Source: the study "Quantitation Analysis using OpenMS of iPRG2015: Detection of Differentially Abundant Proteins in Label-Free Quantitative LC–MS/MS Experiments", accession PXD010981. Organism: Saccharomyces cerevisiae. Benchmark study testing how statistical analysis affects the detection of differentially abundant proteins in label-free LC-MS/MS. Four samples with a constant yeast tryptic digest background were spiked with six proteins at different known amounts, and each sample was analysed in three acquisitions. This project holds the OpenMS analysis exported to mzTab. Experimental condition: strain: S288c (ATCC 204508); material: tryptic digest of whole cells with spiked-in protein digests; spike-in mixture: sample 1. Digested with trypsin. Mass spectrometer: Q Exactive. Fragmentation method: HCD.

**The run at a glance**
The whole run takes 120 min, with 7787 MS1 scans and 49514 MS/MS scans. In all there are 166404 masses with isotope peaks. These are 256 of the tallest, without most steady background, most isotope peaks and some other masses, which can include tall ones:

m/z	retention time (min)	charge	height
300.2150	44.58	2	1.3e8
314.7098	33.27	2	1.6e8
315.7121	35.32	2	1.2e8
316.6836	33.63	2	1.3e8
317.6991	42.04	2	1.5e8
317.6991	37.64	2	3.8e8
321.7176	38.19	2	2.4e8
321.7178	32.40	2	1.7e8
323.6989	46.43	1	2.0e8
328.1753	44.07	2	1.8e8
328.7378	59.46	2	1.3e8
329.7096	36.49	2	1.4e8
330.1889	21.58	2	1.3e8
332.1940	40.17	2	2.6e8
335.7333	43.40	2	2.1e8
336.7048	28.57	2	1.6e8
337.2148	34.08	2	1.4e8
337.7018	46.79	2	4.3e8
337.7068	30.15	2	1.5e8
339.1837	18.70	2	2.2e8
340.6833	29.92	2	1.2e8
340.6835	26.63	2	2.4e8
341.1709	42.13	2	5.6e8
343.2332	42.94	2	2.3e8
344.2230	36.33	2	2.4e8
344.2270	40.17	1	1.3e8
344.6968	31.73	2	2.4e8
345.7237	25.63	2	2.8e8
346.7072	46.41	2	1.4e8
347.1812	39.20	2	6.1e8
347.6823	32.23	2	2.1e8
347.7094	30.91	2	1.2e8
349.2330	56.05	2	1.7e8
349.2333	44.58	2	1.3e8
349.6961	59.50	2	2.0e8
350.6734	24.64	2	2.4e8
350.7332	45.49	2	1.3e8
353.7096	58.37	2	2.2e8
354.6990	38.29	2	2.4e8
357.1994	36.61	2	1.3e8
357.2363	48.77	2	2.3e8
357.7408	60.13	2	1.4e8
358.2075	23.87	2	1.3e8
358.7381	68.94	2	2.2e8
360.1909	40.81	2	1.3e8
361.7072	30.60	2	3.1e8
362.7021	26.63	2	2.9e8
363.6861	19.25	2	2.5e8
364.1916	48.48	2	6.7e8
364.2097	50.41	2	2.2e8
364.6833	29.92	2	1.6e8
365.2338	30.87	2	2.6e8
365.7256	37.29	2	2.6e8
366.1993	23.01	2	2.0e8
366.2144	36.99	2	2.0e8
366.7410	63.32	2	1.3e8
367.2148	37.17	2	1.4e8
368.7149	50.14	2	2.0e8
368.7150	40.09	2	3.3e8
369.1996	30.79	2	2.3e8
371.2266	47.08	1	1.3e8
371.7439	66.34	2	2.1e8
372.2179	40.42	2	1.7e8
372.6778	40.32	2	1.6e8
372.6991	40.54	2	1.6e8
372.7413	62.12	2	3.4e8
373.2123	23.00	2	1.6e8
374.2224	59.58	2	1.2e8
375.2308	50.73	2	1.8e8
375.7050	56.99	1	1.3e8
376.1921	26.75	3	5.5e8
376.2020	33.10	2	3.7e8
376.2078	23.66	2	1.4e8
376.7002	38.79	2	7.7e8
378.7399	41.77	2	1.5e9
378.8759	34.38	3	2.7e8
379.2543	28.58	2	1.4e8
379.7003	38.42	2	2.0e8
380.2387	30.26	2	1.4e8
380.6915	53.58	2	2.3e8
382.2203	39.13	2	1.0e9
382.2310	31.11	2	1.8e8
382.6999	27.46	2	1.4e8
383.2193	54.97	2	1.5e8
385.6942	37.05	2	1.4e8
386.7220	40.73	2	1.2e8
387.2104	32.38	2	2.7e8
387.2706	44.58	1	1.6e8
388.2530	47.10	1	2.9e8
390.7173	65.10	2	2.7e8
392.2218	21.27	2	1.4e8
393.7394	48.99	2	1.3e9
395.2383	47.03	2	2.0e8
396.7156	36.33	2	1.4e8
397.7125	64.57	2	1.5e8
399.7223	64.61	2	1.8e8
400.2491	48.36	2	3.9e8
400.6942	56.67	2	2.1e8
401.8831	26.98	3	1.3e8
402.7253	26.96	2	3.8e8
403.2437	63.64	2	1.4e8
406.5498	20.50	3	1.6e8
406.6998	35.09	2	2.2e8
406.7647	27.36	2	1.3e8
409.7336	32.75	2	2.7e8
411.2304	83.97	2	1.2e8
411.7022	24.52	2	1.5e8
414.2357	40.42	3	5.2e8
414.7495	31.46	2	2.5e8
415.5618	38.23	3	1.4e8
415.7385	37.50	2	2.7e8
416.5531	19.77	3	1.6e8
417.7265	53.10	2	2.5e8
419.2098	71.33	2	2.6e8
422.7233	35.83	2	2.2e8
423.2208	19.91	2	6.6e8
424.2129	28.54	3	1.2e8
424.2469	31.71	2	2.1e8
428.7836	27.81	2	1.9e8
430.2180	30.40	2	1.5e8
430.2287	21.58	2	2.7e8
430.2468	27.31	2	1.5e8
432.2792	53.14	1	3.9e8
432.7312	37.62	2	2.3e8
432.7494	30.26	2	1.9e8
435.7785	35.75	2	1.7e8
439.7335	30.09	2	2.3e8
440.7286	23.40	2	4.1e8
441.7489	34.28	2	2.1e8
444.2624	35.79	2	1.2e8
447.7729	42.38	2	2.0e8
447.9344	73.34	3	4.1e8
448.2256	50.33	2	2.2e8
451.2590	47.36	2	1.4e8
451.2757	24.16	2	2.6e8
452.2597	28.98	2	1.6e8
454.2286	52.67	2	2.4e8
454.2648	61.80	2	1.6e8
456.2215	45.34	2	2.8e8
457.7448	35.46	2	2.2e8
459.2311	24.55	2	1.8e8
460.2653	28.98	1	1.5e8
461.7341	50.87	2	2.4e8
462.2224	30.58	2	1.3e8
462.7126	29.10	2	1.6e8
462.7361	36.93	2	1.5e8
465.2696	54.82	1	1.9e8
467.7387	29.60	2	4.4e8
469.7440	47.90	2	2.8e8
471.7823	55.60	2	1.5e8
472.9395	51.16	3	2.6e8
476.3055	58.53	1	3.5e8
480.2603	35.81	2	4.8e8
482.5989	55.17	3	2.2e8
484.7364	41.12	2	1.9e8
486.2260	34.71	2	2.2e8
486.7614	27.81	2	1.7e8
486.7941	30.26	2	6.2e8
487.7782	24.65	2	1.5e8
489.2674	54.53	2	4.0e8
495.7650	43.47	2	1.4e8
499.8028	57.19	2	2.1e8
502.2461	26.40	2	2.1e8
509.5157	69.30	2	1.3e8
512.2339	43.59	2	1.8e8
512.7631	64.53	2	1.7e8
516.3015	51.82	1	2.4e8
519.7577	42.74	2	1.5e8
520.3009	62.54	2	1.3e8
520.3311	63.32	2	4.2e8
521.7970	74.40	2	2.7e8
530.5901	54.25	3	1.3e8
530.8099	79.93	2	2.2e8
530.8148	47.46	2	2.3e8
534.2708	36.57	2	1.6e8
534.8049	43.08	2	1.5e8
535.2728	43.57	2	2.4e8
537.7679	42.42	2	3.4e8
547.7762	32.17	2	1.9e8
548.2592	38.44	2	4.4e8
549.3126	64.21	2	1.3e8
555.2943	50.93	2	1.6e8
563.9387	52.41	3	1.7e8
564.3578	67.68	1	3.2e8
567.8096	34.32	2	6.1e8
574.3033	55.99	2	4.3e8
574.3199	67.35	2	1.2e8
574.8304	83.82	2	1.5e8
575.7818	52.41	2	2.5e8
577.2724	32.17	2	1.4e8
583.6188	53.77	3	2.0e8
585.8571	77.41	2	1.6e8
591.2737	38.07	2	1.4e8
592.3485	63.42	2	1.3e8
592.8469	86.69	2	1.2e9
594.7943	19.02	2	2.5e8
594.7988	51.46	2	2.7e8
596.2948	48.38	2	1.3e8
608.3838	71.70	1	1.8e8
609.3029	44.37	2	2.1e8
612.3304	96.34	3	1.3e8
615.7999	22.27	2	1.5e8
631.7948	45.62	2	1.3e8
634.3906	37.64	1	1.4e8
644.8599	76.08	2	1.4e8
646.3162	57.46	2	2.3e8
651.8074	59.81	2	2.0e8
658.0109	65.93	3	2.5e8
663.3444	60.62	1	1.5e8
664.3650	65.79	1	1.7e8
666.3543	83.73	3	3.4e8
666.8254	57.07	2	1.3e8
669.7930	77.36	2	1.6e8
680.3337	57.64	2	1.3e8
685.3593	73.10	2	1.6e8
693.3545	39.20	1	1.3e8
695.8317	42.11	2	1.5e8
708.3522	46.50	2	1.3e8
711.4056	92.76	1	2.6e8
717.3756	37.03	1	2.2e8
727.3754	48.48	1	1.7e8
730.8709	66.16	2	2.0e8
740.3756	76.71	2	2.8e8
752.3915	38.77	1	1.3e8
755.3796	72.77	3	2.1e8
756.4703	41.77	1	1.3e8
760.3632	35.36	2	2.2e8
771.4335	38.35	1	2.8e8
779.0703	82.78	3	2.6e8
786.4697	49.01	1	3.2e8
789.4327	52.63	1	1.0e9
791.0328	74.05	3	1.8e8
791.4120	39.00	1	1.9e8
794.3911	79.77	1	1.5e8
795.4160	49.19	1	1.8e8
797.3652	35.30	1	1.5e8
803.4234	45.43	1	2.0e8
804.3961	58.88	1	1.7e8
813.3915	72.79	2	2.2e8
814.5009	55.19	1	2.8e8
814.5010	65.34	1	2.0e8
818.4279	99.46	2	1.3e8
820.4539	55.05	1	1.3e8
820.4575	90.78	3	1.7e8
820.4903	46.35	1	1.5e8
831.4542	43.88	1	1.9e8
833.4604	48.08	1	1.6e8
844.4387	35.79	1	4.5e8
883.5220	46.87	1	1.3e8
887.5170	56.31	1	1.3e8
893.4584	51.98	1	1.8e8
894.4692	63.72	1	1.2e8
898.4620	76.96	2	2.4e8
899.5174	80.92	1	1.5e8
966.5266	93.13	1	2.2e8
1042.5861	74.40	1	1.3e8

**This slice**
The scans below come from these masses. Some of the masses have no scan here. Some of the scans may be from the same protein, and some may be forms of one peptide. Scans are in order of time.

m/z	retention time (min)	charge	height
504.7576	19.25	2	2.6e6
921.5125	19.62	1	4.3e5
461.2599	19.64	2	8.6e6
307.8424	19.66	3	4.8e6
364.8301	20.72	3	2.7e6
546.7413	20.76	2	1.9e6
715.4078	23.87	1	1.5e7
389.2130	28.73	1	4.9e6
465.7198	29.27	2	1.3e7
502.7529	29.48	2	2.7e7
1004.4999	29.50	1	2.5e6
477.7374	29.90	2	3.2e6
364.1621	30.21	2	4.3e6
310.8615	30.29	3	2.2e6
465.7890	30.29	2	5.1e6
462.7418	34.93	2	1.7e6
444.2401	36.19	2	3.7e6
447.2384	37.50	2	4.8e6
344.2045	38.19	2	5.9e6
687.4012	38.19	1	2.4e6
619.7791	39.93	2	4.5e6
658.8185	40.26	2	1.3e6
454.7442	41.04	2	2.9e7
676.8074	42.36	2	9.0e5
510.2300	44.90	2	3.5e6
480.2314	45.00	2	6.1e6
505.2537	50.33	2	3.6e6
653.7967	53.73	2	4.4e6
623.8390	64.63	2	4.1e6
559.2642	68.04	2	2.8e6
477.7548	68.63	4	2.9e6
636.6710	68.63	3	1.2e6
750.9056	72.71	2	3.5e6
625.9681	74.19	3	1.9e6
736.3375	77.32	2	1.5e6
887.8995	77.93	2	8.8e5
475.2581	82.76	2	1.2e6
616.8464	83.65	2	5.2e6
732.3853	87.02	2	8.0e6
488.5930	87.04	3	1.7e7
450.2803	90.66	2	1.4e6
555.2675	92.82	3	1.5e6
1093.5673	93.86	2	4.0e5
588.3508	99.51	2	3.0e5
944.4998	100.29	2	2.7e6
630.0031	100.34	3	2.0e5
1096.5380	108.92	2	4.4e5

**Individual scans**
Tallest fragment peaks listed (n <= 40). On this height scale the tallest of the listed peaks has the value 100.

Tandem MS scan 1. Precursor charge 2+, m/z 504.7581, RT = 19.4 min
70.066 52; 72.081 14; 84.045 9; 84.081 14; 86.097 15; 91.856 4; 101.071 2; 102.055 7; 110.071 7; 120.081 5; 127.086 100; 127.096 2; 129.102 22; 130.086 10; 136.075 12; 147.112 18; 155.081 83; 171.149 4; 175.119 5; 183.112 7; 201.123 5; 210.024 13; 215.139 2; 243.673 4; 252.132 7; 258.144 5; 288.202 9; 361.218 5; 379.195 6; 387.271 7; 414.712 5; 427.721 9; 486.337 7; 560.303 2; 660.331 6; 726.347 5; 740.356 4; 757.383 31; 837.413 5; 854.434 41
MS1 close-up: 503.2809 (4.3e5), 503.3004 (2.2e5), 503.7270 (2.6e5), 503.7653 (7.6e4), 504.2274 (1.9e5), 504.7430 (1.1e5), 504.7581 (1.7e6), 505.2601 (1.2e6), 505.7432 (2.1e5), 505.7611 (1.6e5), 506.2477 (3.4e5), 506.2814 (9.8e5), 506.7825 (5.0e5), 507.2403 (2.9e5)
Best candidate: GPPPGVNNEK (prob. 90%)
Source protein: WW domain-containing protein WWM1 (WWM1, P43582)
Fragment assignments:
- 127.09: a2
- 155.08: b2
- 70.07: immonium P
- 854.43: y8
- 757.38: y7
- 129.10: y1-H2O
- 147.11: y1
- 84.08: immonium K-NH3
- 72.08: immonium V
- 130.09: y1-NH3
- 427.72: y8 2+
- 84.05: immonium E-H2O
- 102.06: immonium E
- 252.13: b3
- 660.33: y6
- 379.20: y7 2+
- 837.41: y8-NH3
- 258.14: y2-H2O
- 740.36: y7-NH3

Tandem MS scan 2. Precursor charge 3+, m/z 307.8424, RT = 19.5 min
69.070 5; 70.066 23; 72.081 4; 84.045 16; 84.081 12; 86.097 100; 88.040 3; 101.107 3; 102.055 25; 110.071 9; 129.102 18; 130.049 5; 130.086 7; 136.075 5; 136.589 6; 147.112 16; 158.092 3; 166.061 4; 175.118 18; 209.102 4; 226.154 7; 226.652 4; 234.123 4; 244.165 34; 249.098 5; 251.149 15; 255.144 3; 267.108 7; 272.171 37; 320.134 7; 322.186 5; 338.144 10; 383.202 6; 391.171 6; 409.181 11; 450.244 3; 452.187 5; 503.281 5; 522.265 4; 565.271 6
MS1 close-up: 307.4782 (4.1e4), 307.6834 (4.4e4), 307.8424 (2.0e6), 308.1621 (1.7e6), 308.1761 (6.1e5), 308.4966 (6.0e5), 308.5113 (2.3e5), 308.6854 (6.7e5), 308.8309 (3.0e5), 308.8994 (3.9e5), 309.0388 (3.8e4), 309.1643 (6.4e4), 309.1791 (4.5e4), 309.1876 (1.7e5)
Best candidate: ILHAQDPK (prob. 90%)
Source protein: Mannose-6-phosphate isomerase (PMI40, P29952)
Fragment assignments:
- 86.10: immonium L/I
- 244.17: y2
- 70.07: immonium P
- 129.10: y1-H2O
- 84.05: immonium Q-NH3
- 147.11: y1
- 84.08: immonium K-NH3
- 110.07: immonium H
- 226.15: y2-H2O
- 130.09: y1-NH3
- 452.19: internal HAQD
- 322.19: internal LHA
- 101.11: immonium K
- 450.24: internal LHAQ
- 88.04: immonium D

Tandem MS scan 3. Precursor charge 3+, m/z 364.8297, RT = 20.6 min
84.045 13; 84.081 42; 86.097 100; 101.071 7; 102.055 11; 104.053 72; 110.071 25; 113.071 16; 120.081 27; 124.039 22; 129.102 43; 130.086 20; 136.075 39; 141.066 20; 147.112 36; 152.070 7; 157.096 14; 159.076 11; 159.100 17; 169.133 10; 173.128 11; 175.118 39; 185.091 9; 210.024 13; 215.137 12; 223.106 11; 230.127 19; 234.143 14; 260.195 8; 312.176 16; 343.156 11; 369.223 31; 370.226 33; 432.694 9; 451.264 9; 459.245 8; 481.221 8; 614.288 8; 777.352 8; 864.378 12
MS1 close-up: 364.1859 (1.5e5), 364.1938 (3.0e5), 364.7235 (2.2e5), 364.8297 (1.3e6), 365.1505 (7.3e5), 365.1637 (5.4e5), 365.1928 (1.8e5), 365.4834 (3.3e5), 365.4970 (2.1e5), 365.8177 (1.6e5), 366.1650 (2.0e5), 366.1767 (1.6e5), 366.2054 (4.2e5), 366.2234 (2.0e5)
Best candidate: MPSYNHESK (prob. 99%)
Source protein: Mannose-6-phosphate isomerase (PMI40, P29952)
Fragment assignments:
- 104.05: immonium M
- 129.10: y1-H2O
- 84.08: immonium K-NH3
- 136.08: immonium Y
- 147.11: y1
- 110.07: immonium H
- 130.09: y1-NH3
- 234.14: y2
- 84.05: immonium E-H2O
- 864.38: y7
- 102.06: immonium E
- 432.69: y7 2+
- 481.22: y8 2+
- 777.35: y6
- 614.29: y5

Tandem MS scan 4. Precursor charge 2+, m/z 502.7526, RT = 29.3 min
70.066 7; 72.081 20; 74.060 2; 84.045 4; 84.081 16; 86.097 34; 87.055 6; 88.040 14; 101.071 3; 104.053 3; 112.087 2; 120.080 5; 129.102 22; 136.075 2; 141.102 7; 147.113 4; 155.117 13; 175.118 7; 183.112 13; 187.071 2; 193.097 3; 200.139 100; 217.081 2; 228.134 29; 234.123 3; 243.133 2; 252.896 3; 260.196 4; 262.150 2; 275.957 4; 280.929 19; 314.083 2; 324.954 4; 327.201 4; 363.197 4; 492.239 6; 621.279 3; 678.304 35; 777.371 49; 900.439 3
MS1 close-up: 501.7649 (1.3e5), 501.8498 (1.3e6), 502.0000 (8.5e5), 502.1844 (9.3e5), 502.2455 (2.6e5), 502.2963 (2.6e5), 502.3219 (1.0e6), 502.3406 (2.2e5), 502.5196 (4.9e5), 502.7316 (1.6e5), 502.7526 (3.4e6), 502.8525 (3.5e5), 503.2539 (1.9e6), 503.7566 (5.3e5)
Best candidate: NIVGEETSR (prob. 99%)
Source protein: Mannose-6-phosphate isomerase (PMI40, P29952)
Fragment assignments:
- 200.14: a2
- 777.37: y7
- 678.30: y6
- 86.10: immonium L/I
- 228.13: b2
- 72.08: immonium V
- 175.12: y1
- 87.06: a1
- 492.24: y4
- 84.05: immonium E-H2O
- 363.20: y3
- 327.20: b3
- 621.28: y5
- 74.06: immonium T
- 262.15: y2
- 112.09: immonium R-NH3
- 187.07: internal GE

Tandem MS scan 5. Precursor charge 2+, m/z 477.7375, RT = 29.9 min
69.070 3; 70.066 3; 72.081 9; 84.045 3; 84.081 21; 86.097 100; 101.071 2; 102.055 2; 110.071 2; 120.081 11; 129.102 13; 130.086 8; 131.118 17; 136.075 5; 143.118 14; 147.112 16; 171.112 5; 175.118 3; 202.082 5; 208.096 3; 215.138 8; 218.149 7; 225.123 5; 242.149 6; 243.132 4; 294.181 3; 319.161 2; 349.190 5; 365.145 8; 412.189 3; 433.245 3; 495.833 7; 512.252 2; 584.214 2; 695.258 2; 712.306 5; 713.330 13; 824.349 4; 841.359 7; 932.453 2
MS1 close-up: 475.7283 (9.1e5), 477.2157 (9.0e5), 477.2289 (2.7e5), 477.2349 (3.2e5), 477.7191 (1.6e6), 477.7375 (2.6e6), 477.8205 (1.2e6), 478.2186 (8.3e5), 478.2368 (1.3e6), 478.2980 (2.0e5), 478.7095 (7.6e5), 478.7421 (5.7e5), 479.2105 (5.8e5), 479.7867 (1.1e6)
Best candidate: LQSNYMAK (prob. 99%)
Source protein: Protein CWH43 (CWH43, P25618)
Fragment assignments:
- 86.10: immonium L/I
- 84.08: immonium K-NH3
- 147.11: y1
- 129.10: y1-H2O
- 713.33: y6
- 130.09: y1-NH3
- 365.15: internal SNY
- 218.15: y2
- 242.15: b2
- 202.08: internal SN
- 225.12: b2-NH3
- 349.19: y3
- 136.08: immonium Y
- 84.05: immonium Q-NH3
- 412.19: y7-H2O 2+
- 512.25: y4
- 101.07: immonium Q

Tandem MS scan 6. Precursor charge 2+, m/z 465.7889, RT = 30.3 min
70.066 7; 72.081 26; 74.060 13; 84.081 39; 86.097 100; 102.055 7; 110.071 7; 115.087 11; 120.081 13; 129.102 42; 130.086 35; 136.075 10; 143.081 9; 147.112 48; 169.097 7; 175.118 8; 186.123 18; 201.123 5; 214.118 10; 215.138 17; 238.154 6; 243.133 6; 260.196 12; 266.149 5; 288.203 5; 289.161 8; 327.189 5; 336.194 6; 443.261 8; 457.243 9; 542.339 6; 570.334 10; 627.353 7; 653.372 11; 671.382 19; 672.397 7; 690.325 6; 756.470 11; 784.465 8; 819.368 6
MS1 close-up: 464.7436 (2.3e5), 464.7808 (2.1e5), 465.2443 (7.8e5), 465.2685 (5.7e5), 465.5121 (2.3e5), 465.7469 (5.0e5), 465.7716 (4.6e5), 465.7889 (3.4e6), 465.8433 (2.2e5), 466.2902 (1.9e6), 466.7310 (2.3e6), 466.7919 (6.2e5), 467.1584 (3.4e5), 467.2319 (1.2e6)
Best candidate: TRAQLTLK (prob. 99%)
Source protein: Large ribosomal subunit protein eL42A (RPL42A, P0CX27)
Fragment assignments:
- 86.10: immonium L/I
- 147.11: y1
- 129.10: y1-H2O
- 84.08: immonium K-NH3
- 130.09: y1-NH3
- 671.38: b6
- 215.14: internal LT
- 74.06: a1
- 260.20: y2
- 756.47: a7
- 653.37: b6-H2O
- 570.33: b5
- 784.47: b7
- 542.34: a5
- 336.19: b6 2+
- 327.19: b6-H2O 2+

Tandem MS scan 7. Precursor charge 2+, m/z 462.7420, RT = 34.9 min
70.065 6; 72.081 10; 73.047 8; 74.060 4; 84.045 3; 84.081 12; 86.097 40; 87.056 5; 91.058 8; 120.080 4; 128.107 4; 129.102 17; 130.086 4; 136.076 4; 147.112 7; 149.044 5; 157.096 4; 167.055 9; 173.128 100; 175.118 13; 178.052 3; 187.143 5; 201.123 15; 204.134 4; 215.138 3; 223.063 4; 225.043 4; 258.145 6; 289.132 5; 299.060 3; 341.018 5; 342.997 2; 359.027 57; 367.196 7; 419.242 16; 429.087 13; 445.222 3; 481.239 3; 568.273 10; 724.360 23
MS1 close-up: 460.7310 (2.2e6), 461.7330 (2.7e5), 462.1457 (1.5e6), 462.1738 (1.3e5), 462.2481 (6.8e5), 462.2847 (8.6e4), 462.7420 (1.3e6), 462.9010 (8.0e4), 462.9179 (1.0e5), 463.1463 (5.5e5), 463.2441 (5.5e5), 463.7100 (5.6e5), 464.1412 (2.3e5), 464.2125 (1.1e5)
Best candidate: SIGVSNYGK (prob. 99%)
Source protein: Uncharacterized oxidoreductase YJR096W (YJR096W, P47137)
Fragment assignments:
- 173.13: a2
- 86.10: immonium L/I
- 724.36: y7
- 129.10: y1-H2O
- 201.12: b2
- 84.08: immonium K-NH3
- 72.08: immonium V
- 568.27: y5
- 147.11: y1
- 367.20: y3
- 258.15: b3
- 87.06: immonium N
- 204.13: y2
- 130.09: y1-NH3
- 136.08: immonium Y
- 157.10: internal GV
- 481.24: y4

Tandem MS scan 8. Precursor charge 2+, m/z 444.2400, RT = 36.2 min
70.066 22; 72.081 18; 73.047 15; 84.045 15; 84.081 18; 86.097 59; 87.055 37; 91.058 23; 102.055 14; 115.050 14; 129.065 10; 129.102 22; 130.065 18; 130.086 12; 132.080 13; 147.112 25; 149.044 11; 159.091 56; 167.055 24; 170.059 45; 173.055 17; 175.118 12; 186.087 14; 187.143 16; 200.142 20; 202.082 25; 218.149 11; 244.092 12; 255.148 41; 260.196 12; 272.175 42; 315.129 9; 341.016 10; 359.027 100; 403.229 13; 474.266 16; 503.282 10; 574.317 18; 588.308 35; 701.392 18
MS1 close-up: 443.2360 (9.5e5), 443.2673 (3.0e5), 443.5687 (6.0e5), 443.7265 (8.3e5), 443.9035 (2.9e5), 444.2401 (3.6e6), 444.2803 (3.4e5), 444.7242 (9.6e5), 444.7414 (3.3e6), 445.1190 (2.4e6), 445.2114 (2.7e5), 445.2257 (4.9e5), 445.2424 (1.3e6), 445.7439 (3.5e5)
Best candidate: WLNAGQAK (prob. 99%)
Source protein: Peptidyl-tRNA hydrolase 2 (PTH2, P34222)
Fragment assignments:
- 86.10: immonium L/I
- 159.09: immonium W
- 272.18: a2
- 87.06: immonium N
- 588.31: y6
- 147.11: y1
- 129.10: y1-H2O
- 84.08: immonium K-NH3
- 701.39: y7
- 474.27: y5
- 84.05: immonium Q-NH3
- 403.23: y4
- 130.09: y1-NH3
- 218.15: y2

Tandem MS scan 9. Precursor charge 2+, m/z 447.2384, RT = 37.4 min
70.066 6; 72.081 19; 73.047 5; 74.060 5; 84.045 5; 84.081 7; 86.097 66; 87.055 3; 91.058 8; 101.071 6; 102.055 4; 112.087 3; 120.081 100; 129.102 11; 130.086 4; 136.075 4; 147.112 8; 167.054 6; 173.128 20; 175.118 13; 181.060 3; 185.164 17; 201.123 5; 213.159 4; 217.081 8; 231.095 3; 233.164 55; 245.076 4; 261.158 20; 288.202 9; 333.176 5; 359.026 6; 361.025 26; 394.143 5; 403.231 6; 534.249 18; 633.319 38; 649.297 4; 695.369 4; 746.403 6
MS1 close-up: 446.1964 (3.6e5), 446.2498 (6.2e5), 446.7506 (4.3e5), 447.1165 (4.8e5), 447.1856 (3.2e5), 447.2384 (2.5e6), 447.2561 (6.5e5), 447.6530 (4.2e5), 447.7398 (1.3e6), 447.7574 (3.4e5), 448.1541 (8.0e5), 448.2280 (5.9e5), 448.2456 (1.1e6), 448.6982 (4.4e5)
Best candidate: FLVSNGEK (prob. 99%)
Source protein: 2-methoxy-6-polyprenyl-1,4-benzoquinol methylase, mitochondrial (COQ5, P49017)
Fragment assignments:
- 120.08: immonium F
- 86.10: immonium L/I
- 233.16: a2
- 633.32: y6
- 261.16: b2
- 72.08: immonium V
- 534.25: y5
- 185.16: internal LV-CO
- 129.10: y1-H2O
- 147.11: y1
- 84.08: immonium K-NH3
- 746.40: y7
- 333.18: y3
- 84.05: immonium E-H2O
- 102.06: immonium E
- 130.09: y1-NH3
- 213.16: internal LV
- 87.06: immonium N

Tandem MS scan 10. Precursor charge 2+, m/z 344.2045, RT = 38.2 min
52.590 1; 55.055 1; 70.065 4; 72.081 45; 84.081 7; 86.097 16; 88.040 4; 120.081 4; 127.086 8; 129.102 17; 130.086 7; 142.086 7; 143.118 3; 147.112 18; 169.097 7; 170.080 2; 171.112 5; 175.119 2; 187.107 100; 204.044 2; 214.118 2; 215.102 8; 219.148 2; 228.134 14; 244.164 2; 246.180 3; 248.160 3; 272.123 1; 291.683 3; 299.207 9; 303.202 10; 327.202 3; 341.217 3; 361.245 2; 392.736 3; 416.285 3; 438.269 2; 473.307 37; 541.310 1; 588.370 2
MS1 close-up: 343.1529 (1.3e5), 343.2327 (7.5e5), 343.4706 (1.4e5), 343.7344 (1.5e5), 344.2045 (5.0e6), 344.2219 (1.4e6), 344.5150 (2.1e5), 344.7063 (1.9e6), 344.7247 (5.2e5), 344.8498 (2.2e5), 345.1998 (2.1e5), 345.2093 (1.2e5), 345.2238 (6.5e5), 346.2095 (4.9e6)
Best candidate: DVGLGVK (prob. 99%)
Source protein: Vacuolar aminopeptidase 1 (APE1, P14904)
Fragment assignments:
- 187.11: a2
- 72.08: immonium V
- 473.31: y5
- 147.11: y1
- 129.10: y1-H2O
- 86.10: immonium L/I
- 228.13: internal GLG
- 303.20: y3
- 215.10: b2
- 130.09: y1-NH3
- 84.08: immonium K-NH3
- 171.11: internal GL
- 88.04: a1
- 246.18: y2
- 327.20: internal VGLG
- 143.12: internal GL-CO
- 416.29: y4
- 272.12: b3

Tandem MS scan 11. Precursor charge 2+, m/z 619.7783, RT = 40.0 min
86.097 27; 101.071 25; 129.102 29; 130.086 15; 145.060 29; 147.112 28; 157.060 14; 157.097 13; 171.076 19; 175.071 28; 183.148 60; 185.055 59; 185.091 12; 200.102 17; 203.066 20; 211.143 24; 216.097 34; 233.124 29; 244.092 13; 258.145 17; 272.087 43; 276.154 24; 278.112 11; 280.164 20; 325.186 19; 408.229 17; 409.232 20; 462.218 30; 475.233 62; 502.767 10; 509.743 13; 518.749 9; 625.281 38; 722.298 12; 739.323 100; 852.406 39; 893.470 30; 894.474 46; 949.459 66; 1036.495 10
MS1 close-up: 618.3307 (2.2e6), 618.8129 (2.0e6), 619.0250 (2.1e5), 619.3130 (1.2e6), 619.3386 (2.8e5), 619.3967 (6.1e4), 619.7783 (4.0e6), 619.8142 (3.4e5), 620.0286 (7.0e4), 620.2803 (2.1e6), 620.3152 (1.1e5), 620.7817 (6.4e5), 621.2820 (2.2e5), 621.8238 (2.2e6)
Best candidate: DSSPINYGEEK (prob. 99%)
Source protein: Protein CWH43 (CWH43, P25618)
Fragment assignments:
- 739.32: y6
- 949.46: y8
- 475.23: y8 2+
- 183.15: internal PI-CO
- 185.06: b2-H2O
- 272.09: b3-H2O
- 852.41: y7
- 625.28: y5
- 462.22: y4
- 129.10: y1-H2O
- 175.07: a2
- 147.11: y1
- 86.10: immonium L/I
- 211.14: internal PI
- 276.15: y2
- 203.07: b2
- 325.19: internal PIN
- 258.15: y2-H2O
- 130.09: y1-NH3
- 157.10: internal SP-CO
- 509.74: y9-H2O 2+
- 722.30: y6-NH3
- 185.09: internal SP
- 278.11: internal NY
- 1036.50: y9
- 518.75: y9 2+

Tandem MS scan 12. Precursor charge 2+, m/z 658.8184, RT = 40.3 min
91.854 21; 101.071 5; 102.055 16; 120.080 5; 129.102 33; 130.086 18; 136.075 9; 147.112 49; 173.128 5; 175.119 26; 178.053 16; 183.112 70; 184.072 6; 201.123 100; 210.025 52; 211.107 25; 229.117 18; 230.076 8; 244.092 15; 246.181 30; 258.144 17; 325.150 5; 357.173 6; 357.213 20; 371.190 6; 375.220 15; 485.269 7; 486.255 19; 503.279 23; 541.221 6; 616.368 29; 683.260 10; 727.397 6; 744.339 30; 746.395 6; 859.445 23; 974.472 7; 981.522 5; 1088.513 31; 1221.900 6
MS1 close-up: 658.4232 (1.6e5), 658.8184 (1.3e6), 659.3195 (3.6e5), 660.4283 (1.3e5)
Best candidate: EVNDNEIQEVK (prob. 99%)
Source protein: AP-1 accessory protein LAA1 (LAA1, P39526)
Fragment assignments:
- 201.12: a2
- 147.11: y1
- 129.10: y1-H2O
- 1088.51: y9
- 246.18: y2
- 616.37: y5
- 211.11: b2-H2O
- 859.45: y7
- 503.28: y4
- 357.21: y3-H2O
- 486.26: y4-NH3
- 229.12: b2
- 130.09: y1-NH3
- 102.06: a1
- 244.09: internal NE
- 375.22: y3
- 683.26: b6-H2O
- 230.08: internal ND
- 974.47: y8
- 485.27: y4-H2O
- 371.19: internal EIQ
- 357.17: internal NEI
- 727.40: y6-H2O
- 325.15: b3-H2O
- 101.07: immonium Q

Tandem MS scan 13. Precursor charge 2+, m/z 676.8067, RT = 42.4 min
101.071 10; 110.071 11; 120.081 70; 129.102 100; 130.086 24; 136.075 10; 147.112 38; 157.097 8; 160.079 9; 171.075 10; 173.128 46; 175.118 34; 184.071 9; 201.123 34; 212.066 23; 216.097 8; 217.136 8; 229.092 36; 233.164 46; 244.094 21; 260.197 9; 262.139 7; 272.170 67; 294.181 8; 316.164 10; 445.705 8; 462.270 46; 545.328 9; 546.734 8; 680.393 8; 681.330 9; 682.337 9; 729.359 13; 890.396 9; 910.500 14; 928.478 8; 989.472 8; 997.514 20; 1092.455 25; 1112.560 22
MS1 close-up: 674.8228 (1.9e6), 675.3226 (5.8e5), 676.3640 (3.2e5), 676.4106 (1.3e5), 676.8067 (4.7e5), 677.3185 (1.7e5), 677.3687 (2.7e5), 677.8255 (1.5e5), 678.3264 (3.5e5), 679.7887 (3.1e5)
Best candidate: FLSDHQSEFDK (prob. 90%)
Source protein: Uncharacterized trans-sulfuration enzyme YHR112C (YHR112C, P38716)
Fragment assignments:
- 129.10: y1-H2O
- 120.08: immonium F
- 233.16: a2
- 147.11: y1
- 1092.46: y9
- 130.09: y1-NH3
- 110.07: immonium H
- 101.07: immonium Q
- 890.40: y7
- 445.71: y7 2+
- 546.73: y9 2+
- 262.14: y2

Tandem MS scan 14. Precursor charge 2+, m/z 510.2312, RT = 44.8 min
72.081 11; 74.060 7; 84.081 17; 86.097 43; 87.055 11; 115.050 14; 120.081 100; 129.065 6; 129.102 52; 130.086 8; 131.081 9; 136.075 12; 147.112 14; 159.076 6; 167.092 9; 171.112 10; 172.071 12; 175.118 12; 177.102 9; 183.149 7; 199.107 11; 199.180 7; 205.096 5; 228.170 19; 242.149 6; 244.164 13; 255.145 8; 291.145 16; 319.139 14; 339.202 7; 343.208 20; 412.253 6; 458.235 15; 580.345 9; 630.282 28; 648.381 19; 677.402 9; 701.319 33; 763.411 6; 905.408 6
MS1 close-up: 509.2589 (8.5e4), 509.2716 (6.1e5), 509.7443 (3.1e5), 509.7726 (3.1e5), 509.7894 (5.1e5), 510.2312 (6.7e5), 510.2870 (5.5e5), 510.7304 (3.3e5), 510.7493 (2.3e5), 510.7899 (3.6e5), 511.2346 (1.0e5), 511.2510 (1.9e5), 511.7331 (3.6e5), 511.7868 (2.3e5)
Best candidate: no confident match

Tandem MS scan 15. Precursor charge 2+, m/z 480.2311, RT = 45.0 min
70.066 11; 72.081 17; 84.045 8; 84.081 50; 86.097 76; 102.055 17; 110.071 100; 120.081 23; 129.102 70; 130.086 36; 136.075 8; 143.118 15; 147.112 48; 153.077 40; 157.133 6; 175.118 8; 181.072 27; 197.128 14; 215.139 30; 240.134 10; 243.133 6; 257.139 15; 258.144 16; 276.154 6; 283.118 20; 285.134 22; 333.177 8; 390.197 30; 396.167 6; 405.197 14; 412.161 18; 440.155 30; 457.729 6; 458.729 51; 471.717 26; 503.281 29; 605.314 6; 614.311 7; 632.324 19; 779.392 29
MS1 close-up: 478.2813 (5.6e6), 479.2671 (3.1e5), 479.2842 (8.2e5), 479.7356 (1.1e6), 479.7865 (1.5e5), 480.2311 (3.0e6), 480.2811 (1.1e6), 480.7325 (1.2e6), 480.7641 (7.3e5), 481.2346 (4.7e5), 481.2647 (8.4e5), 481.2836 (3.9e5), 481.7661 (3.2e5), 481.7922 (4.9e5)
Best candidate: [Carbamyl]-HFELGGEK (prob. 90%)
Source protein: Large ribosomal subunit protein eL42A (RPL42A, P0CX27)
Fragment assignments:
- 110.07: immonium H
- 86.10: immonium L/I
- 129.10: y1-H2O
- 84.08: immonium K-NH3
- 147.11: y1
- 153.08: a1
- 130.09: y1-NH3
- 390.20: y4
- 215.14: internal EL-CO
- 779.39: y7
- 503.28: y5
- 181.07: b1
- 471.72: prec-NH3 2+
- 120.08: immonium F
- 632.32: y6
- 102.06: immonium E
- 258.14: y2-H2O
- 84.05: immonium E-H2O
- 333.18: y3
- 614.31: y6-H2O
- 243.13: internal EL
- 276.15: y2

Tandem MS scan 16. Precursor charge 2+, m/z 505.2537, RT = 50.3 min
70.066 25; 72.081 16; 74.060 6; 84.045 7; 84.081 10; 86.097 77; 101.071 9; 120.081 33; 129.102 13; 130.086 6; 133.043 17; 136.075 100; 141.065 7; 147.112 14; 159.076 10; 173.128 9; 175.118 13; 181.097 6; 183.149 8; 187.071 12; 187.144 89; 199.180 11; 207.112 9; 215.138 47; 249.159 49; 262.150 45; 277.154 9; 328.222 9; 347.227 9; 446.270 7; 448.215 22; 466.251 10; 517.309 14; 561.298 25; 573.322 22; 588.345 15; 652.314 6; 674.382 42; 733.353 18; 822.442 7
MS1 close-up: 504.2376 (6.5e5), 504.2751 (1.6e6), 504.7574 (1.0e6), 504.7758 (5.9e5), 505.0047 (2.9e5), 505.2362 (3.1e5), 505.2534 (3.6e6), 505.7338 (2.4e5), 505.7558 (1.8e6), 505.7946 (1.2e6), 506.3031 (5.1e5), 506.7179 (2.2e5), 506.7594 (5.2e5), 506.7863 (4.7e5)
Best candidate: YLC[Carbamidomethyl]PESLK (prob. 99%)
Source protein: Pantoate--beta-alanine ligase (PAN6, P40459)
Fragment assignments:
- 136.08: immonium Y
- 86.10: immonium L/I
- 249.16: a2
- 70.07: immonium P
- 573.32: y5
- 733.35: y6
- 133.04: immonium C(cam)
- 147.11: y1
- 129.10: y1-H2O
- 84.08: immonium K-NH3
- 277.15: b2
- 347.23: y3
- 84.05: immonium E-H2O
- 130.09: y1-NH3

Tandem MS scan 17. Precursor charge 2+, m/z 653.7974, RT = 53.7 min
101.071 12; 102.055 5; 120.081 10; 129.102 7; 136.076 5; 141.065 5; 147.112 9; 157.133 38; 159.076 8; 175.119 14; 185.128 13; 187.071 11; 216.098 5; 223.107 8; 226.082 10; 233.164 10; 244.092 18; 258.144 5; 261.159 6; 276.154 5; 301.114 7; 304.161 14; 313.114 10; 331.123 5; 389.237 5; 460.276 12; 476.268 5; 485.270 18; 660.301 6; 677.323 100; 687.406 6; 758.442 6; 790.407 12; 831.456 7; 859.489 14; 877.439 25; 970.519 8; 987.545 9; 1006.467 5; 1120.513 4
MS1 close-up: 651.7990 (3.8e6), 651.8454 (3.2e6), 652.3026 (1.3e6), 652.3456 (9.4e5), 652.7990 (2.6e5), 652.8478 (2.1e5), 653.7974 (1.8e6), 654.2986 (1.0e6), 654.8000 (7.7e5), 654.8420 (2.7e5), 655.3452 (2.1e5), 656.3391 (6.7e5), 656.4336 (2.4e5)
Best candidate: GENESIPFEER (prob. 99%)
Source protein: Uncharacterized protein YNL108C (YNL108C, P53929)
Fragment assignments:
- 677.32: y5
- 877.44: y7
- 244.09: internal EN
- 175.12: y1
- 304.16: y2
- 790.41: y6
- 187.07: b2
- 313.11: internal NES-H2O
- 120.08: immonium F
- 226.08: internal EN-H2O
- 159.08: a2
- 301.11: b3
- 660.30: y5-NH3
- 216.10: internal EN-CO
- 102.06: immonium E
- 331.12: internal NES
- 1120.51: y9

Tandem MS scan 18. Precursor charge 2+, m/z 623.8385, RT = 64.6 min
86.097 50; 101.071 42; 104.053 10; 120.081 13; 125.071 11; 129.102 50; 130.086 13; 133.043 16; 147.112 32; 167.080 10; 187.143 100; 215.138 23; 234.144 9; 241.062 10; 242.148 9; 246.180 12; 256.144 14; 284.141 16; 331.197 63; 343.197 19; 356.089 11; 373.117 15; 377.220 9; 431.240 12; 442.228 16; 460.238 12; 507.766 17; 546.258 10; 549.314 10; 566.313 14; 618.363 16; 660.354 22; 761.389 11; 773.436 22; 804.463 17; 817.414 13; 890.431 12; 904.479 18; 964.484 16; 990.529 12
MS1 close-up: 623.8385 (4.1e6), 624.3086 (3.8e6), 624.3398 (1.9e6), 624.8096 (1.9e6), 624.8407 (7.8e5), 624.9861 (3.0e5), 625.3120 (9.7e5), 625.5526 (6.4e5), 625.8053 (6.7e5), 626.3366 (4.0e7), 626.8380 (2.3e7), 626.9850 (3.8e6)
Best candidate: TLQMLTVEPSK (prob. 99%)
Source protein: Vacuolar aminopeptidase 1 (APE1, P14904)
Fragment assignments:
- 187.14: a2
- 331.20: y3
- 86.10: immonium L/I
- 129.10: y1-H2O
- 101.07: immonium Q
- 147.11: y1
- 215.14: b2
- 660.35: y6
- 773.44: y7
- 343.20: b3
- 904.48: y8
- 507.77: y9-H2O 2+
- 442.23: y4-H2O
- 130.09: y1-NH3
- 460.24: y4
- 104.05: immonium M
- 234.14: y2
- 242.15: internal LQ

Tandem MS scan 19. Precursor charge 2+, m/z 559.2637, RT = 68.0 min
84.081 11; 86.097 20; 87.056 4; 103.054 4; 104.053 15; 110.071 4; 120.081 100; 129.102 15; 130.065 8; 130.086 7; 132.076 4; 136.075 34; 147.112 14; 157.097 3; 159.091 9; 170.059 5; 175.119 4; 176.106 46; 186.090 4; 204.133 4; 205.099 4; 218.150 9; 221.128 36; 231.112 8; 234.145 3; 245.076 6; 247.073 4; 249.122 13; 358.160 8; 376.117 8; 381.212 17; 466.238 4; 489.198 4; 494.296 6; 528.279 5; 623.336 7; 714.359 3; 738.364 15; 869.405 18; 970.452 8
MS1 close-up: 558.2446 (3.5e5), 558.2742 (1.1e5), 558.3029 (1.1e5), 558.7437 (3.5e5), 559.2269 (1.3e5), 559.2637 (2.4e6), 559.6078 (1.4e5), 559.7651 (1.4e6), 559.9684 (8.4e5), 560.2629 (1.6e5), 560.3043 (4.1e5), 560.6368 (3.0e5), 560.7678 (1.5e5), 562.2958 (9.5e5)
Best candidate: FTMDELYAK (prob. 99%)
Source protein: Peptidyl-tRNA hydrolase 2 (PTH2, P34222)
Fragment assignments:
- 120.08: immonium F
- 221.13: a2
- 136.08: immonium Y
- 86.10: immonium L/I
- 869.41: y7
- 381.21: y3
- 129.10: y1-H2O
- 104.05: immonium M
- 738.36: y6
- 147.11: y1
- 249.12: b2
- 84.08: immonium K-NH3
- 218.15: y2
- 358.16: internal DEL
- 970.45: y8
- 231.11: b2-H2O
- 376.12: internal MDE
- 130.09: y1-NH3
- 623.34: y5
- 494.30: y4
- 245.08: internal DE
- 489.20: internal MDEL
- 247.07: internal MD

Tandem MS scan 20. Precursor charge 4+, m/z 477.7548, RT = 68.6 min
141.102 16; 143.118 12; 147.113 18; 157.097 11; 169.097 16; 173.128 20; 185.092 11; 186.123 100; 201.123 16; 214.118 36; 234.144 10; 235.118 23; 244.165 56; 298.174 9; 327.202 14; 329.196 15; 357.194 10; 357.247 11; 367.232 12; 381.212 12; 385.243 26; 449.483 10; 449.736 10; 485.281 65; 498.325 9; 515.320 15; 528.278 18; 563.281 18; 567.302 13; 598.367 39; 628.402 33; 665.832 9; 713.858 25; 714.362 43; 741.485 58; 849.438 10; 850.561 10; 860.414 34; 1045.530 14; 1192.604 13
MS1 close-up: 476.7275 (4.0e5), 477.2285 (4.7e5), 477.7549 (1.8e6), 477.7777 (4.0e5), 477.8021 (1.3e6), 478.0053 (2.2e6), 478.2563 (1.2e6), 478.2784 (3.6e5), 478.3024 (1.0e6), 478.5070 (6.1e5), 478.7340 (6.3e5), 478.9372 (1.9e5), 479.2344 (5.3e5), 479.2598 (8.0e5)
Best candidate: IPSLAPHFGKPAEGPFDK (prob. 90%)
Source protein: Vacuolar aminopeptidase 1 (APE1, P14904)
Fragment assignments:
- 714.36: y13 2+ 13C
- 860.41: y8
- 713.86: y13 2+
- 563.28: y5
- 147.11: y1
- 1045.53: y10
- 1192.60: y11
- 849.44: y16 2+
- 449.48: y17 4+
- 449.74: y17 4+ 13C
- 298.17: b3
Apparently also in the isolation window: NVILSAIPK (2+, m/z 477.80): b2 214.12, y2 244.17, b3 327.20, y3 357.25, y5 515.32, y6 628.40, y7 741.49

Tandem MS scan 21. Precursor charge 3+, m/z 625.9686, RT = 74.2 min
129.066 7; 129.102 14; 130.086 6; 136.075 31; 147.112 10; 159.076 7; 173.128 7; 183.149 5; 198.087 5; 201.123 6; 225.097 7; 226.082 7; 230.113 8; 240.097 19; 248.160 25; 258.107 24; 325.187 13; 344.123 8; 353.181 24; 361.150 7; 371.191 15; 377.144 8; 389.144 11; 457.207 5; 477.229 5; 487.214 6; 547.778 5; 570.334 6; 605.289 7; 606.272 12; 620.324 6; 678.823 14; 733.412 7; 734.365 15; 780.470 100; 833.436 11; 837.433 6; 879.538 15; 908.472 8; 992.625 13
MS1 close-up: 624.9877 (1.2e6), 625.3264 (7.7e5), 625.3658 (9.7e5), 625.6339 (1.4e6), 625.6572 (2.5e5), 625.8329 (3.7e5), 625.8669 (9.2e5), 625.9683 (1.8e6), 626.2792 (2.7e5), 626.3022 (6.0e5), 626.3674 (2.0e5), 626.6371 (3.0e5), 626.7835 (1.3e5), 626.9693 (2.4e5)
Best candidate: unidentified

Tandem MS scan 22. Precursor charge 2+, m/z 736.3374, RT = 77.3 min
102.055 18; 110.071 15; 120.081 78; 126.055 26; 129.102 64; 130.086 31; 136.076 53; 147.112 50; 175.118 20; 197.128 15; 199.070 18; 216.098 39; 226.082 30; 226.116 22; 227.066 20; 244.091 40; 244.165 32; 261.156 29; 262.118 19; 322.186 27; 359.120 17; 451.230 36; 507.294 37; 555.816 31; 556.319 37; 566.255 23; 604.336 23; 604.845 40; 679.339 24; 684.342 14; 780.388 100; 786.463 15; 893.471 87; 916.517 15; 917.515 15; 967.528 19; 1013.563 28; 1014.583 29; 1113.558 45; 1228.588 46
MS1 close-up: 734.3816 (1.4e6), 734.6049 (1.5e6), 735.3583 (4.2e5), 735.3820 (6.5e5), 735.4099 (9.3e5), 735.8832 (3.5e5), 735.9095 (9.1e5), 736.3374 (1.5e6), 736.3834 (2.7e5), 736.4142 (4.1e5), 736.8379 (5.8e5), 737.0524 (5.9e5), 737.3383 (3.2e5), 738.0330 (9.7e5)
Best candidate: NEDGYITLDEFR (prob. 99%)
Source protein: Calcium-binding protein NCS-1 (FRQ1, Q06389)
Fragment assignments:
- 780.39: y6
- 893.47: y7
- 120.08: immonium F
- 136.08: immonium Y
- 1228.59: y10
- 1113.56: y9
- 244.09: b2
- 216.10: a2
- 451.23: y3
- 226.08: b2-H2O
- 322.19: y2
- 679.34: y5
- 566.26: y4
- 175.12: y1
- 227.07: b2-NH3
- 102.06: immonium E
- 359.12: b3

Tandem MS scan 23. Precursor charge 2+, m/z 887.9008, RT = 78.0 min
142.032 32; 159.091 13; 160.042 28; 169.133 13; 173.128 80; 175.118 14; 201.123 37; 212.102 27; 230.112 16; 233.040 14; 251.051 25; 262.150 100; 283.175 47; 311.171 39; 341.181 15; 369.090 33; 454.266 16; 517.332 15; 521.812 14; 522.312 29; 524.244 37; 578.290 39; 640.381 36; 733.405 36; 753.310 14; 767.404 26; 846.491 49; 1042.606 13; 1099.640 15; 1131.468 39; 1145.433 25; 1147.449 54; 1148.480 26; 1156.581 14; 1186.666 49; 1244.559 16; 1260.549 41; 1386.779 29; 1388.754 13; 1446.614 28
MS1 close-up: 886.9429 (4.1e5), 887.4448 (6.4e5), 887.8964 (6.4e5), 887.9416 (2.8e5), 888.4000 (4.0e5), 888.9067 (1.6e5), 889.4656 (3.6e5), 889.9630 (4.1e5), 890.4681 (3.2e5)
Best candidate: none found

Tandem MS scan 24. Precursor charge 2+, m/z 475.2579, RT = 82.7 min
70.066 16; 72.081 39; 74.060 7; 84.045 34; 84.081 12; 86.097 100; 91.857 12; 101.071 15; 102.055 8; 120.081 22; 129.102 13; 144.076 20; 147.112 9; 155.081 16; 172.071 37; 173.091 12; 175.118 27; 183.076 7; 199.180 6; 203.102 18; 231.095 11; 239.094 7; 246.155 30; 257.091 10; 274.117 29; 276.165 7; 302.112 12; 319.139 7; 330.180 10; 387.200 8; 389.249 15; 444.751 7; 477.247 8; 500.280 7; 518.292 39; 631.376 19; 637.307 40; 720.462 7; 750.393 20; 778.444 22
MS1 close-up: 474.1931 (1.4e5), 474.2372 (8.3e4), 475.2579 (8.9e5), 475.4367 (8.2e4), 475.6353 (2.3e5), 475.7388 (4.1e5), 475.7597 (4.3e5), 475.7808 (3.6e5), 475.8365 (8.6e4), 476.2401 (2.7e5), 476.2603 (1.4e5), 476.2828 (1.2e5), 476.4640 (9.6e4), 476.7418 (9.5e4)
Best candidate: GNFIITER (prob. 75%)
Source protein: Autophagy protein 16 (ATG16, Q03818), if the peptide is right
Fragment assignments:
- 86.10: immonium L/I
- 518.29: y4
- 172.07: b2
- 84.05: immonium E-H2O
- 175.12: y1
- 120.08: immonium F
- 778.44: y6
- 144.08: a2
- 631.38: y5
- 203.10: internal TE-CO
- 302.11: b3-NH3
- 231.10: internal TE
- 102.06: immonium E
- 387.20: y3-H2O
- 74.06: immonium T
- 319.14: b3
- 500.28: y4-H2O

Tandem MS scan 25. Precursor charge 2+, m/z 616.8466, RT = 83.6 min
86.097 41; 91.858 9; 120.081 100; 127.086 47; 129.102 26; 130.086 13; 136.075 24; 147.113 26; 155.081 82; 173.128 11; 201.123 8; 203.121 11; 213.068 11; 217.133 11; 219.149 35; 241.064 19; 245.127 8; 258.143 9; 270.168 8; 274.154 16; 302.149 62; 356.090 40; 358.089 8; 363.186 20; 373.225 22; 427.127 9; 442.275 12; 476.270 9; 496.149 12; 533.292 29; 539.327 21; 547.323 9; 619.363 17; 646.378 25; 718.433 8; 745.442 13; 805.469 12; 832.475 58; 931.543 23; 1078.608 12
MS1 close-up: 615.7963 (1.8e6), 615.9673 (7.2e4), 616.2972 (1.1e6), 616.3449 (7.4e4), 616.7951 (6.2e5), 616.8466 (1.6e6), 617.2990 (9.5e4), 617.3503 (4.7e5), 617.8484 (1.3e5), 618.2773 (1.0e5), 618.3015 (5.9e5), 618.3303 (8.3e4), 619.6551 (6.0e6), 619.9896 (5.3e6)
Best candidate: GPFVSVLGLSEK (prob. 99%)
Source protein: Pantoate--beta-alanine ligase (PAN6, P40459)
Fragment assignments:
- 120.08: immonium F
- 155.08: b2
- 302.15: b3
- 832.48: y8
- 127.09: a2
- 86.10: immonium L/I
- 533.29: y5
- 147.11: y1
- 129.10: y1-H2O
- 646.38: y6
- 931.54: y9
- 373.23: y7 2+
- 363.19: y3
- 274.15: a3
- 745.44: y7
- 130.09: y1-NH3
- 1078.61: y10
- 173.13: internal LS-CO
- 217.13: internal PF-CO
- 476.27: y4
- 258.14: y2-H2O
- 201.12: internal LS
- 245.13: internal PF

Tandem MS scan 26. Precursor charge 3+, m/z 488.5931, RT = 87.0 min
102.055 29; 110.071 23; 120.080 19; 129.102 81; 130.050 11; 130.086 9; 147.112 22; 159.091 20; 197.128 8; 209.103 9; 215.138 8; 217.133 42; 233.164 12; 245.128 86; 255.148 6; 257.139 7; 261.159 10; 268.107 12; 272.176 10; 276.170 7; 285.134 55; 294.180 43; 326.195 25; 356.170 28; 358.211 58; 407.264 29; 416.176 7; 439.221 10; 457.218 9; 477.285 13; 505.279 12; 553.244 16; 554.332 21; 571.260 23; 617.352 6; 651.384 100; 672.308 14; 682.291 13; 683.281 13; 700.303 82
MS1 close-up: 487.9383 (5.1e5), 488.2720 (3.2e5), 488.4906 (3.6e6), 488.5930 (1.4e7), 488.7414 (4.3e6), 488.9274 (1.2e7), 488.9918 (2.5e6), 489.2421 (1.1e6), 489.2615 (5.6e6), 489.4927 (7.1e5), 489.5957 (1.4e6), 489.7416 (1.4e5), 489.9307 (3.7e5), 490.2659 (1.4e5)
Best candidate: FHATNELPFLFK (prob. 99%)
Source protein: Mannose-6-phosphate isomerase (PMI40, P29952)
Fragment assignments:
- 651.38: y5
- 245.13: internal PF
- 700.30: b6
- 129.10: y1-H2O
- 358.21: internal LPF
- 285.13: b2
- 294.18: y2
- 217.13: internal PF-CO
- 407.26: y3
- 102.06: immonium E
- 356.17: b3
- 326.20: y5 2+
- 571.26: b5
- 110.07: immonium H
- 147.11: y1
- 554.33: y4
- 120.08: immonium F
- 553.24: b5-H2O
- 672.31: a6
- 682.29: b6-H2O
- 683.28: b6-NH3
- 505.28: internal PFLF
- 233.16: internal FL-CO
- 261.16: internal FL
- 209.10: internal HA
- 457.22: b4
- 130.09: y1-NH3
- 416.18: internal ATNE
- 257.14: a2
- 276.17: y2-H2O

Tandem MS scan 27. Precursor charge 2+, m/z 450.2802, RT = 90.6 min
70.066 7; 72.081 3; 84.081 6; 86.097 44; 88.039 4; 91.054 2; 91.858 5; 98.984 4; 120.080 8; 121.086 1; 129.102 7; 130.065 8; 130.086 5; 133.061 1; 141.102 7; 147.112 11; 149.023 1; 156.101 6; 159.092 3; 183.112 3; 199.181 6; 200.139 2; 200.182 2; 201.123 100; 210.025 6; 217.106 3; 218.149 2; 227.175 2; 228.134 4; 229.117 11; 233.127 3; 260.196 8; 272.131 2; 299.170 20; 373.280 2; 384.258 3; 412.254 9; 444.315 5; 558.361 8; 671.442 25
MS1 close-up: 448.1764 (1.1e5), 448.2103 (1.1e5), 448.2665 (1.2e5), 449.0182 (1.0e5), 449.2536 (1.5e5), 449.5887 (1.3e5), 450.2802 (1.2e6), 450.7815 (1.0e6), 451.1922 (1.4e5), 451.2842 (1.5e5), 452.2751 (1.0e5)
Best candidate: DILNALLK (prob. 99%)
Source protein: Serine/threonine-protein kinase YPK3 (YPK3, P38070)
Fragment assignments:
- 201.12: a2
- 86.10: immonium L/I
- 671.44: y6
- 299.17: internal LNA
- 147.11: y1
- 229.12: b2
- 412.25: internal ILNA
- 260.20: y2
- 558.36: y5
- 129.10: y1-H2O
- 199.18: internal IL-CO
- 84.08: immonium K-NH3
- 130.09: y1-NH3
- 444.32: y4
- 228.13: internal LN
- 88.04: a1
- 384.26: y7-NH3 2+
- 200.14: internal LN-CO
- 227.18: internal IL
- 373.28: y3

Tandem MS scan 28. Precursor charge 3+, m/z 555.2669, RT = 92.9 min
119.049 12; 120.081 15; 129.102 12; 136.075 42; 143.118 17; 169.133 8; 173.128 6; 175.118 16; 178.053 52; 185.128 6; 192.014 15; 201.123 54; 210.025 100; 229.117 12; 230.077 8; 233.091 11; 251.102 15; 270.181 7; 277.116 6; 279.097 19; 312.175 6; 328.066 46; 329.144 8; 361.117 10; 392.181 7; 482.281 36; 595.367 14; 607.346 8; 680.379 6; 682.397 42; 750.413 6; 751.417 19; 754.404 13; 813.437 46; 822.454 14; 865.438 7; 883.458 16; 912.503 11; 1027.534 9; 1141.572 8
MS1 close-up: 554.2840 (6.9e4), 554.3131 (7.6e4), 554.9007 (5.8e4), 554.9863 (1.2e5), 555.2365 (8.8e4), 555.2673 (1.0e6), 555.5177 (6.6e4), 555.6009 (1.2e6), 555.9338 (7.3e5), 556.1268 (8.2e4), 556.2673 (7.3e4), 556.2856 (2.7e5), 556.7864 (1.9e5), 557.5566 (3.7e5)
Best candidate: YDLMNDVMSLGIHR (prob. 99%)
Source protein: 2-methoxy-6-polyprenyl-1,4-benzoquinol methylase, mitochondrial (COQ5, P49017)
Fragment assignments:
- 813.44: y7
- 136.08: immonium Y
- 682.40: y6
- 482.28: y4
- 279.10: b2
- 175.12: y1
- 251.10: a2
- 595.37: y5
- 912.50: y8
- 361.12: internal MND
- 1027.53: y9
- 329.14: internal NDV
- 1141.57: y10
- 392.18: b3
- 312.18: y2

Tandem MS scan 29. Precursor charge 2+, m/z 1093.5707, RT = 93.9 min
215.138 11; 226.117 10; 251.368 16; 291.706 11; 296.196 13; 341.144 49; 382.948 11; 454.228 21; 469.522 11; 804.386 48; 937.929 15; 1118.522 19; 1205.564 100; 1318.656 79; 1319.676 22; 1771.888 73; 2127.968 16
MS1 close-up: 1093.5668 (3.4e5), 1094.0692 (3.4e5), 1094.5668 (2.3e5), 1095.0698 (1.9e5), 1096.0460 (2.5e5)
Best candidate: LSITPQDIISSNIGENELSR (prob. 90%)
Source protein: Serine/threonine-protein kinase YPK3 (YPK3, P38070)
Fragment assignments:
- 1205.56: y11
- 1318.66: y12
- 1771.89: y16
- 341.14: internal PQD
- 804.39: y7
- 454.23: internal PQDI
- 1118.52: y10
- 296.20: b3-H2O
- 215.14: internal IT
- 226.12: internal PQ

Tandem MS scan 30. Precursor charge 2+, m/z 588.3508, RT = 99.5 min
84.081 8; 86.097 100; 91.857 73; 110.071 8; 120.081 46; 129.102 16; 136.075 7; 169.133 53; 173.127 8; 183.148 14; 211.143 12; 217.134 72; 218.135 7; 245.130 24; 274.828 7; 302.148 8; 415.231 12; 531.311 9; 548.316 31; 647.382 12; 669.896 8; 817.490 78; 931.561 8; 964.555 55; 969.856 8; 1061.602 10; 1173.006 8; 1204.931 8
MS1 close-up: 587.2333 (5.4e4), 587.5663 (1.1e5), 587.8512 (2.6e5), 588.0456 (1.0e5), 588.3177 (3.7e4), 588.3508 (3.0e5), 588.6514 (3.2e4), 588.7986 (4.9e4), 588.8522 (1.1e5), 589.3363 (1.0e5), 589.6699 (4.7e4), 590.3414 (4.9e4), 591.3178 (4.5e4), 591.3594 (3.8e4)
Best candidate: no peptide assigned

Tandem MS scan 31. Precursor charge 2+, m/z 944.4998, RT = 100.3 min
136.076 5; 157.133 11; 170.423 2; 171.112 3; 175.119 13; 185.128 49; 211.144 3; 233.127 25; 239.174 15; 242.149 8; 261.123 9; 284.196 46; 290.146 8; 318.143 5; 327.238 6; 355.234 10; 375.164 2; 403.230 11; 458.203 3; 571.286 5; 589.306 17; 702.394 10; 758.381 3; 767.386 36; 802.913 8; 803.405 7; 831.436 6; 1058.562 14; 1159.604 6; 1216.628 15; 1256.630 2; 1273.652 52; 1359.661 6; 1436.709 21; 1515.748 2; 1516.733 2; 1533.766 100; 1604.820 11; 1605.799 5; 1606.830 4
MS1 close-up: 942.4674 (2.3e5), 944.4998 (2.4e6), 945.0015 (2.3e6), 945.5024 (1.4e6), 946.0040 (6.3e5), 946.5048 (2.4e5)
Best candidate: IAVAPYGGTLNELWLDR (prob. 99%)
Source protein: Vacuolar aminopeptidase 1 (APE1, P14904)
Fragment assignments:
- 1533.77: y13
- 1273.65: y11
- 185.13: b2
- 284.20: b3
- 767.39: y13 2+
- 233.13: internal PY-CO
- 1436.71: y12
- 589.31: y4
- 1216.63: y10
- 1058.56: y8
- 175.12: y1
- 1604.82: y14
- 157.13: a2
- 403.23: y3
- 702.39: y5
- 355.23: b4
- 261.12: internal PY
- 802.91: y14 2+
- 242.15: internal AVA
- 290.15: y2
- 327.24: a4
- 831.44: y6
- 1159.60: y9
- 136.08: immonium Y
- 318.14: internal PYG
- 171.11: internal AV
- 758.38: y13-H2O 2+
- 1516.73: y13-NH3
- 375.16: internal PYGG
- 1515.75: y13-H2O
- 1256.63: y11-NH3

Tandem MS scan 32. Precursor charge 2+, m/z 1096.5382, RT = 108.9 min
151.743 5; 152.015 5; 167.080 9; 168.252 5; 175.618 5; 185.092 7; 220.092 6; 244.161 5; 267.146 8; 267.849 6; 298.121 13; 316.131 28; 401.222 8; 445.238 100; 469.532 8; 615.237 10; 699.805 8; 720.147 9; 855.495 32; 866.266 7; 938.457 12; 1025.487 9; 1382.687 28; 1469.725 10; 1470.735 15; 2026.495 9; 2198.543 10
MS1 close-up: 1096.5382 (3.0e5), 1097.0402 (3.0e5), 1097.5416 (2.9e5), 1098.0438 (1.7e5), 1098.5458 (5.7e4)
Best candidate: FFPSMISPDWEPSIIPSNK (prob. 60%)
Source protein: Uncharacterized protein YNL108C (YNL108C, P53929), if the peptide is right
Fragment assignments:
- 445.24: y4
- 855.50: y8
- 1382.69: y12
- 316.13: internal WE
- 1470.74: y13 13C
- 298.12: internal WE-H2O
- 1469.73: y13
- 167.08: internal PS-H2O
- 267.15: a2
- 185.09: internal PS

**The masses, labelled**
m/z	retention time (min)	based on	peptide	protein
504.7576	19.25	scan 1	GPPPGVNNEK	WWM1
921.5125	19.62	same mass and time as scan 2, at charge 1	ILHAQDPK	PMI40
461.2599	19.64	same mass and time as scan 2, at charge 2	ILHAQDPK	PMI40
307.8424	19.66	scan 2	ILHAQDPK	PMI40
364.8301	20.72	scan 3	MPSYNHESK	PMI40
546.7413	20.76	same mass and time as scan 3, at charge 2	MPSYNHESK	PMI40
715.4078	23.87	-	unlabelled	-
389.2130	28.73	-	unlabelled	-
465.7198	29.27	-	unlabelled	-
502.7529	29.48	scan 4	NIVGEETSR	PMI40
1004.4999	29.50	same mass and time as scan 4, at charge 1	NIVGEETSR	PMI40
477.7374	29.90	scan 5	LQSNYMAK	CWH43
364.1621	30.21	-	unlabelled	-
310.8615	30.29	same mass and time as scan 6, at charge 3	TRAQLTLK	RPL42A
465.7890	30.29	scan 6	TRAQLTLK	RPL42A
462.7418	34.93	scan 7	SIGVSNYGK	YJR096W
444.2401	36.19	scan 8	WLNAGQAK	PTH2
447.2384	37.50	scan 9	FLVSNGEK	COQ5
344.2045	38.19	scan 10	DVGLGVK	APE1
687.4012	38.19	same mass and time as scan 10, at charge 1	DVGLGVK	APE1
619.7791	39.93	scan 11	DSSPINYGEEK	CWH43
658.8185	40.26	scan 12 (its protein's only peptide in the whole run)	EVNDNEIQEVK	LAA1 (rests on one peptide)
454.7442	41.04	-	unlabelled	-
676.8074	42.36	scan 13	FLSDHQSEFDK	YHR112C
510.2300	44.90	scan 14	unlabelled	-
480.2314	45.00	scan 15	[Carbamyl]-HFELGGEK	RPL42A
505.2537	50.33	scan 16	YLC[Carbamidomethyl]PESLK	PAN6
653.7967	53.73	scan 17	GENESIPFEER	YNL108C
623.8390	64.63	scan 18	TLQMLTVEPSK	APE1
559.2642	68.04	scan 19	FTMDELYAK	PTH2
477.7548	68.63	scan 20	IPSLAPHFGKPAEGPFDK	APE1
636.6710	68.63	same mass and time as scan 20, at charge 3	IPSLAPHFGKPAEGPFDK	APE1
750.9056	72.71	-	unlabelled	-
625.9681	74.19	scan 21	unlabelled	-
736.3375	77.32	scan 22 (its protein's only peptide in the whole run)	NEDGYITLDEFR	FRQ1 (rests on one peptide)
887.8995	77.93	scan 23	unlabelled	-
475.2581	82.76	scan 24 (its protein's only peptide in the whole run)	GNFIITER (uncertain)	ATG16, if the peptide is right (rests on one peptide)
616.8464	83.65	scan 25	GPFVSVLGLSEK	PAN6
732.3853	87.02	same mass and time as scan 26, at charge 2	FHATNELPFLFK	PMI40
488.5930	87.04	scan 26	FHATNELPFLFK	PMI40
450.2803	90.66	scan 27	DILNALLK	YPK3
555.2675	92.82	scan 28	YDLMNDVMSLGIHR	COQ5
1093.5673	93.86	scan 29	LSITPQDIISSNIGENELSR	YPK3
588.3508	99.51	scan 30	unlabelled	-
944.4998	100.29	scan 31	IAVAPYGGTLNELWLDR	APE1
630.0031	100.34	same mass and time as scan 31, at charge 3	IAVAPYGGTLNELWLDR	APE1
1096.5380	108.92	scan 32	FFPSMISPDWEPSIIPSNK (uncertain)	YNL108C, if the peptide is right

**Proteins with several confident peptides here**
- Scans 2, 3, 4 and 26: 4 peptides of Mannose-6-phosphate isomerase (PMI40, P29952). These scans cover residues 56-64, 87-98, 119-126 and 168-176 of its 429 residues.
- Scans 5 and 11: 2 peptides of Protein CWH43 (CWH43, P25618). These scans cover residues 227-237 and 814-821 of its 953 residues.
- Scans 6 and 15: 2 peptides of Large ribosomal subunit protein eL42A (RPL42A, P0CX27). These scans cover residues 79-86 and 90-97 of its 106 residues.
- Scans 8 and 19: 2 peptides of Peptidyl-tRNA hydrolase 2 (PTH2, P34222). These scans cover residues 137-144 and 153-161 of its 208 residues.
- Scans 9 and 28: 2 peptides of 2-methoxy-6-polyprenyl-1,4-benzoquinol methylase, mitochondrial (COQ5, P49017). These scans cover residues 78-91 and 175-182 of its 307 residues.
- Scans 10, 18, 20 and 31: 4 peptides of Vacuolar aminopeptidase 1 (APE1, P14904). These scans cover residues 14-24, 155-171, 204-221 and 489-495 of its 514 residues.
- Scans 16 and 25: 2 peptides of Pantoate--beta-alanine ligase (PAN6, P40459). These scans cover residues 115-126 and 201-208 of its 309 residues.
- Scans 27 and 29: 2 peptides of Serine/threonine-protein kinase YPK3 (YPK3, P38070). These scans cover residues 104-123 and 393-400 of its 525 residues.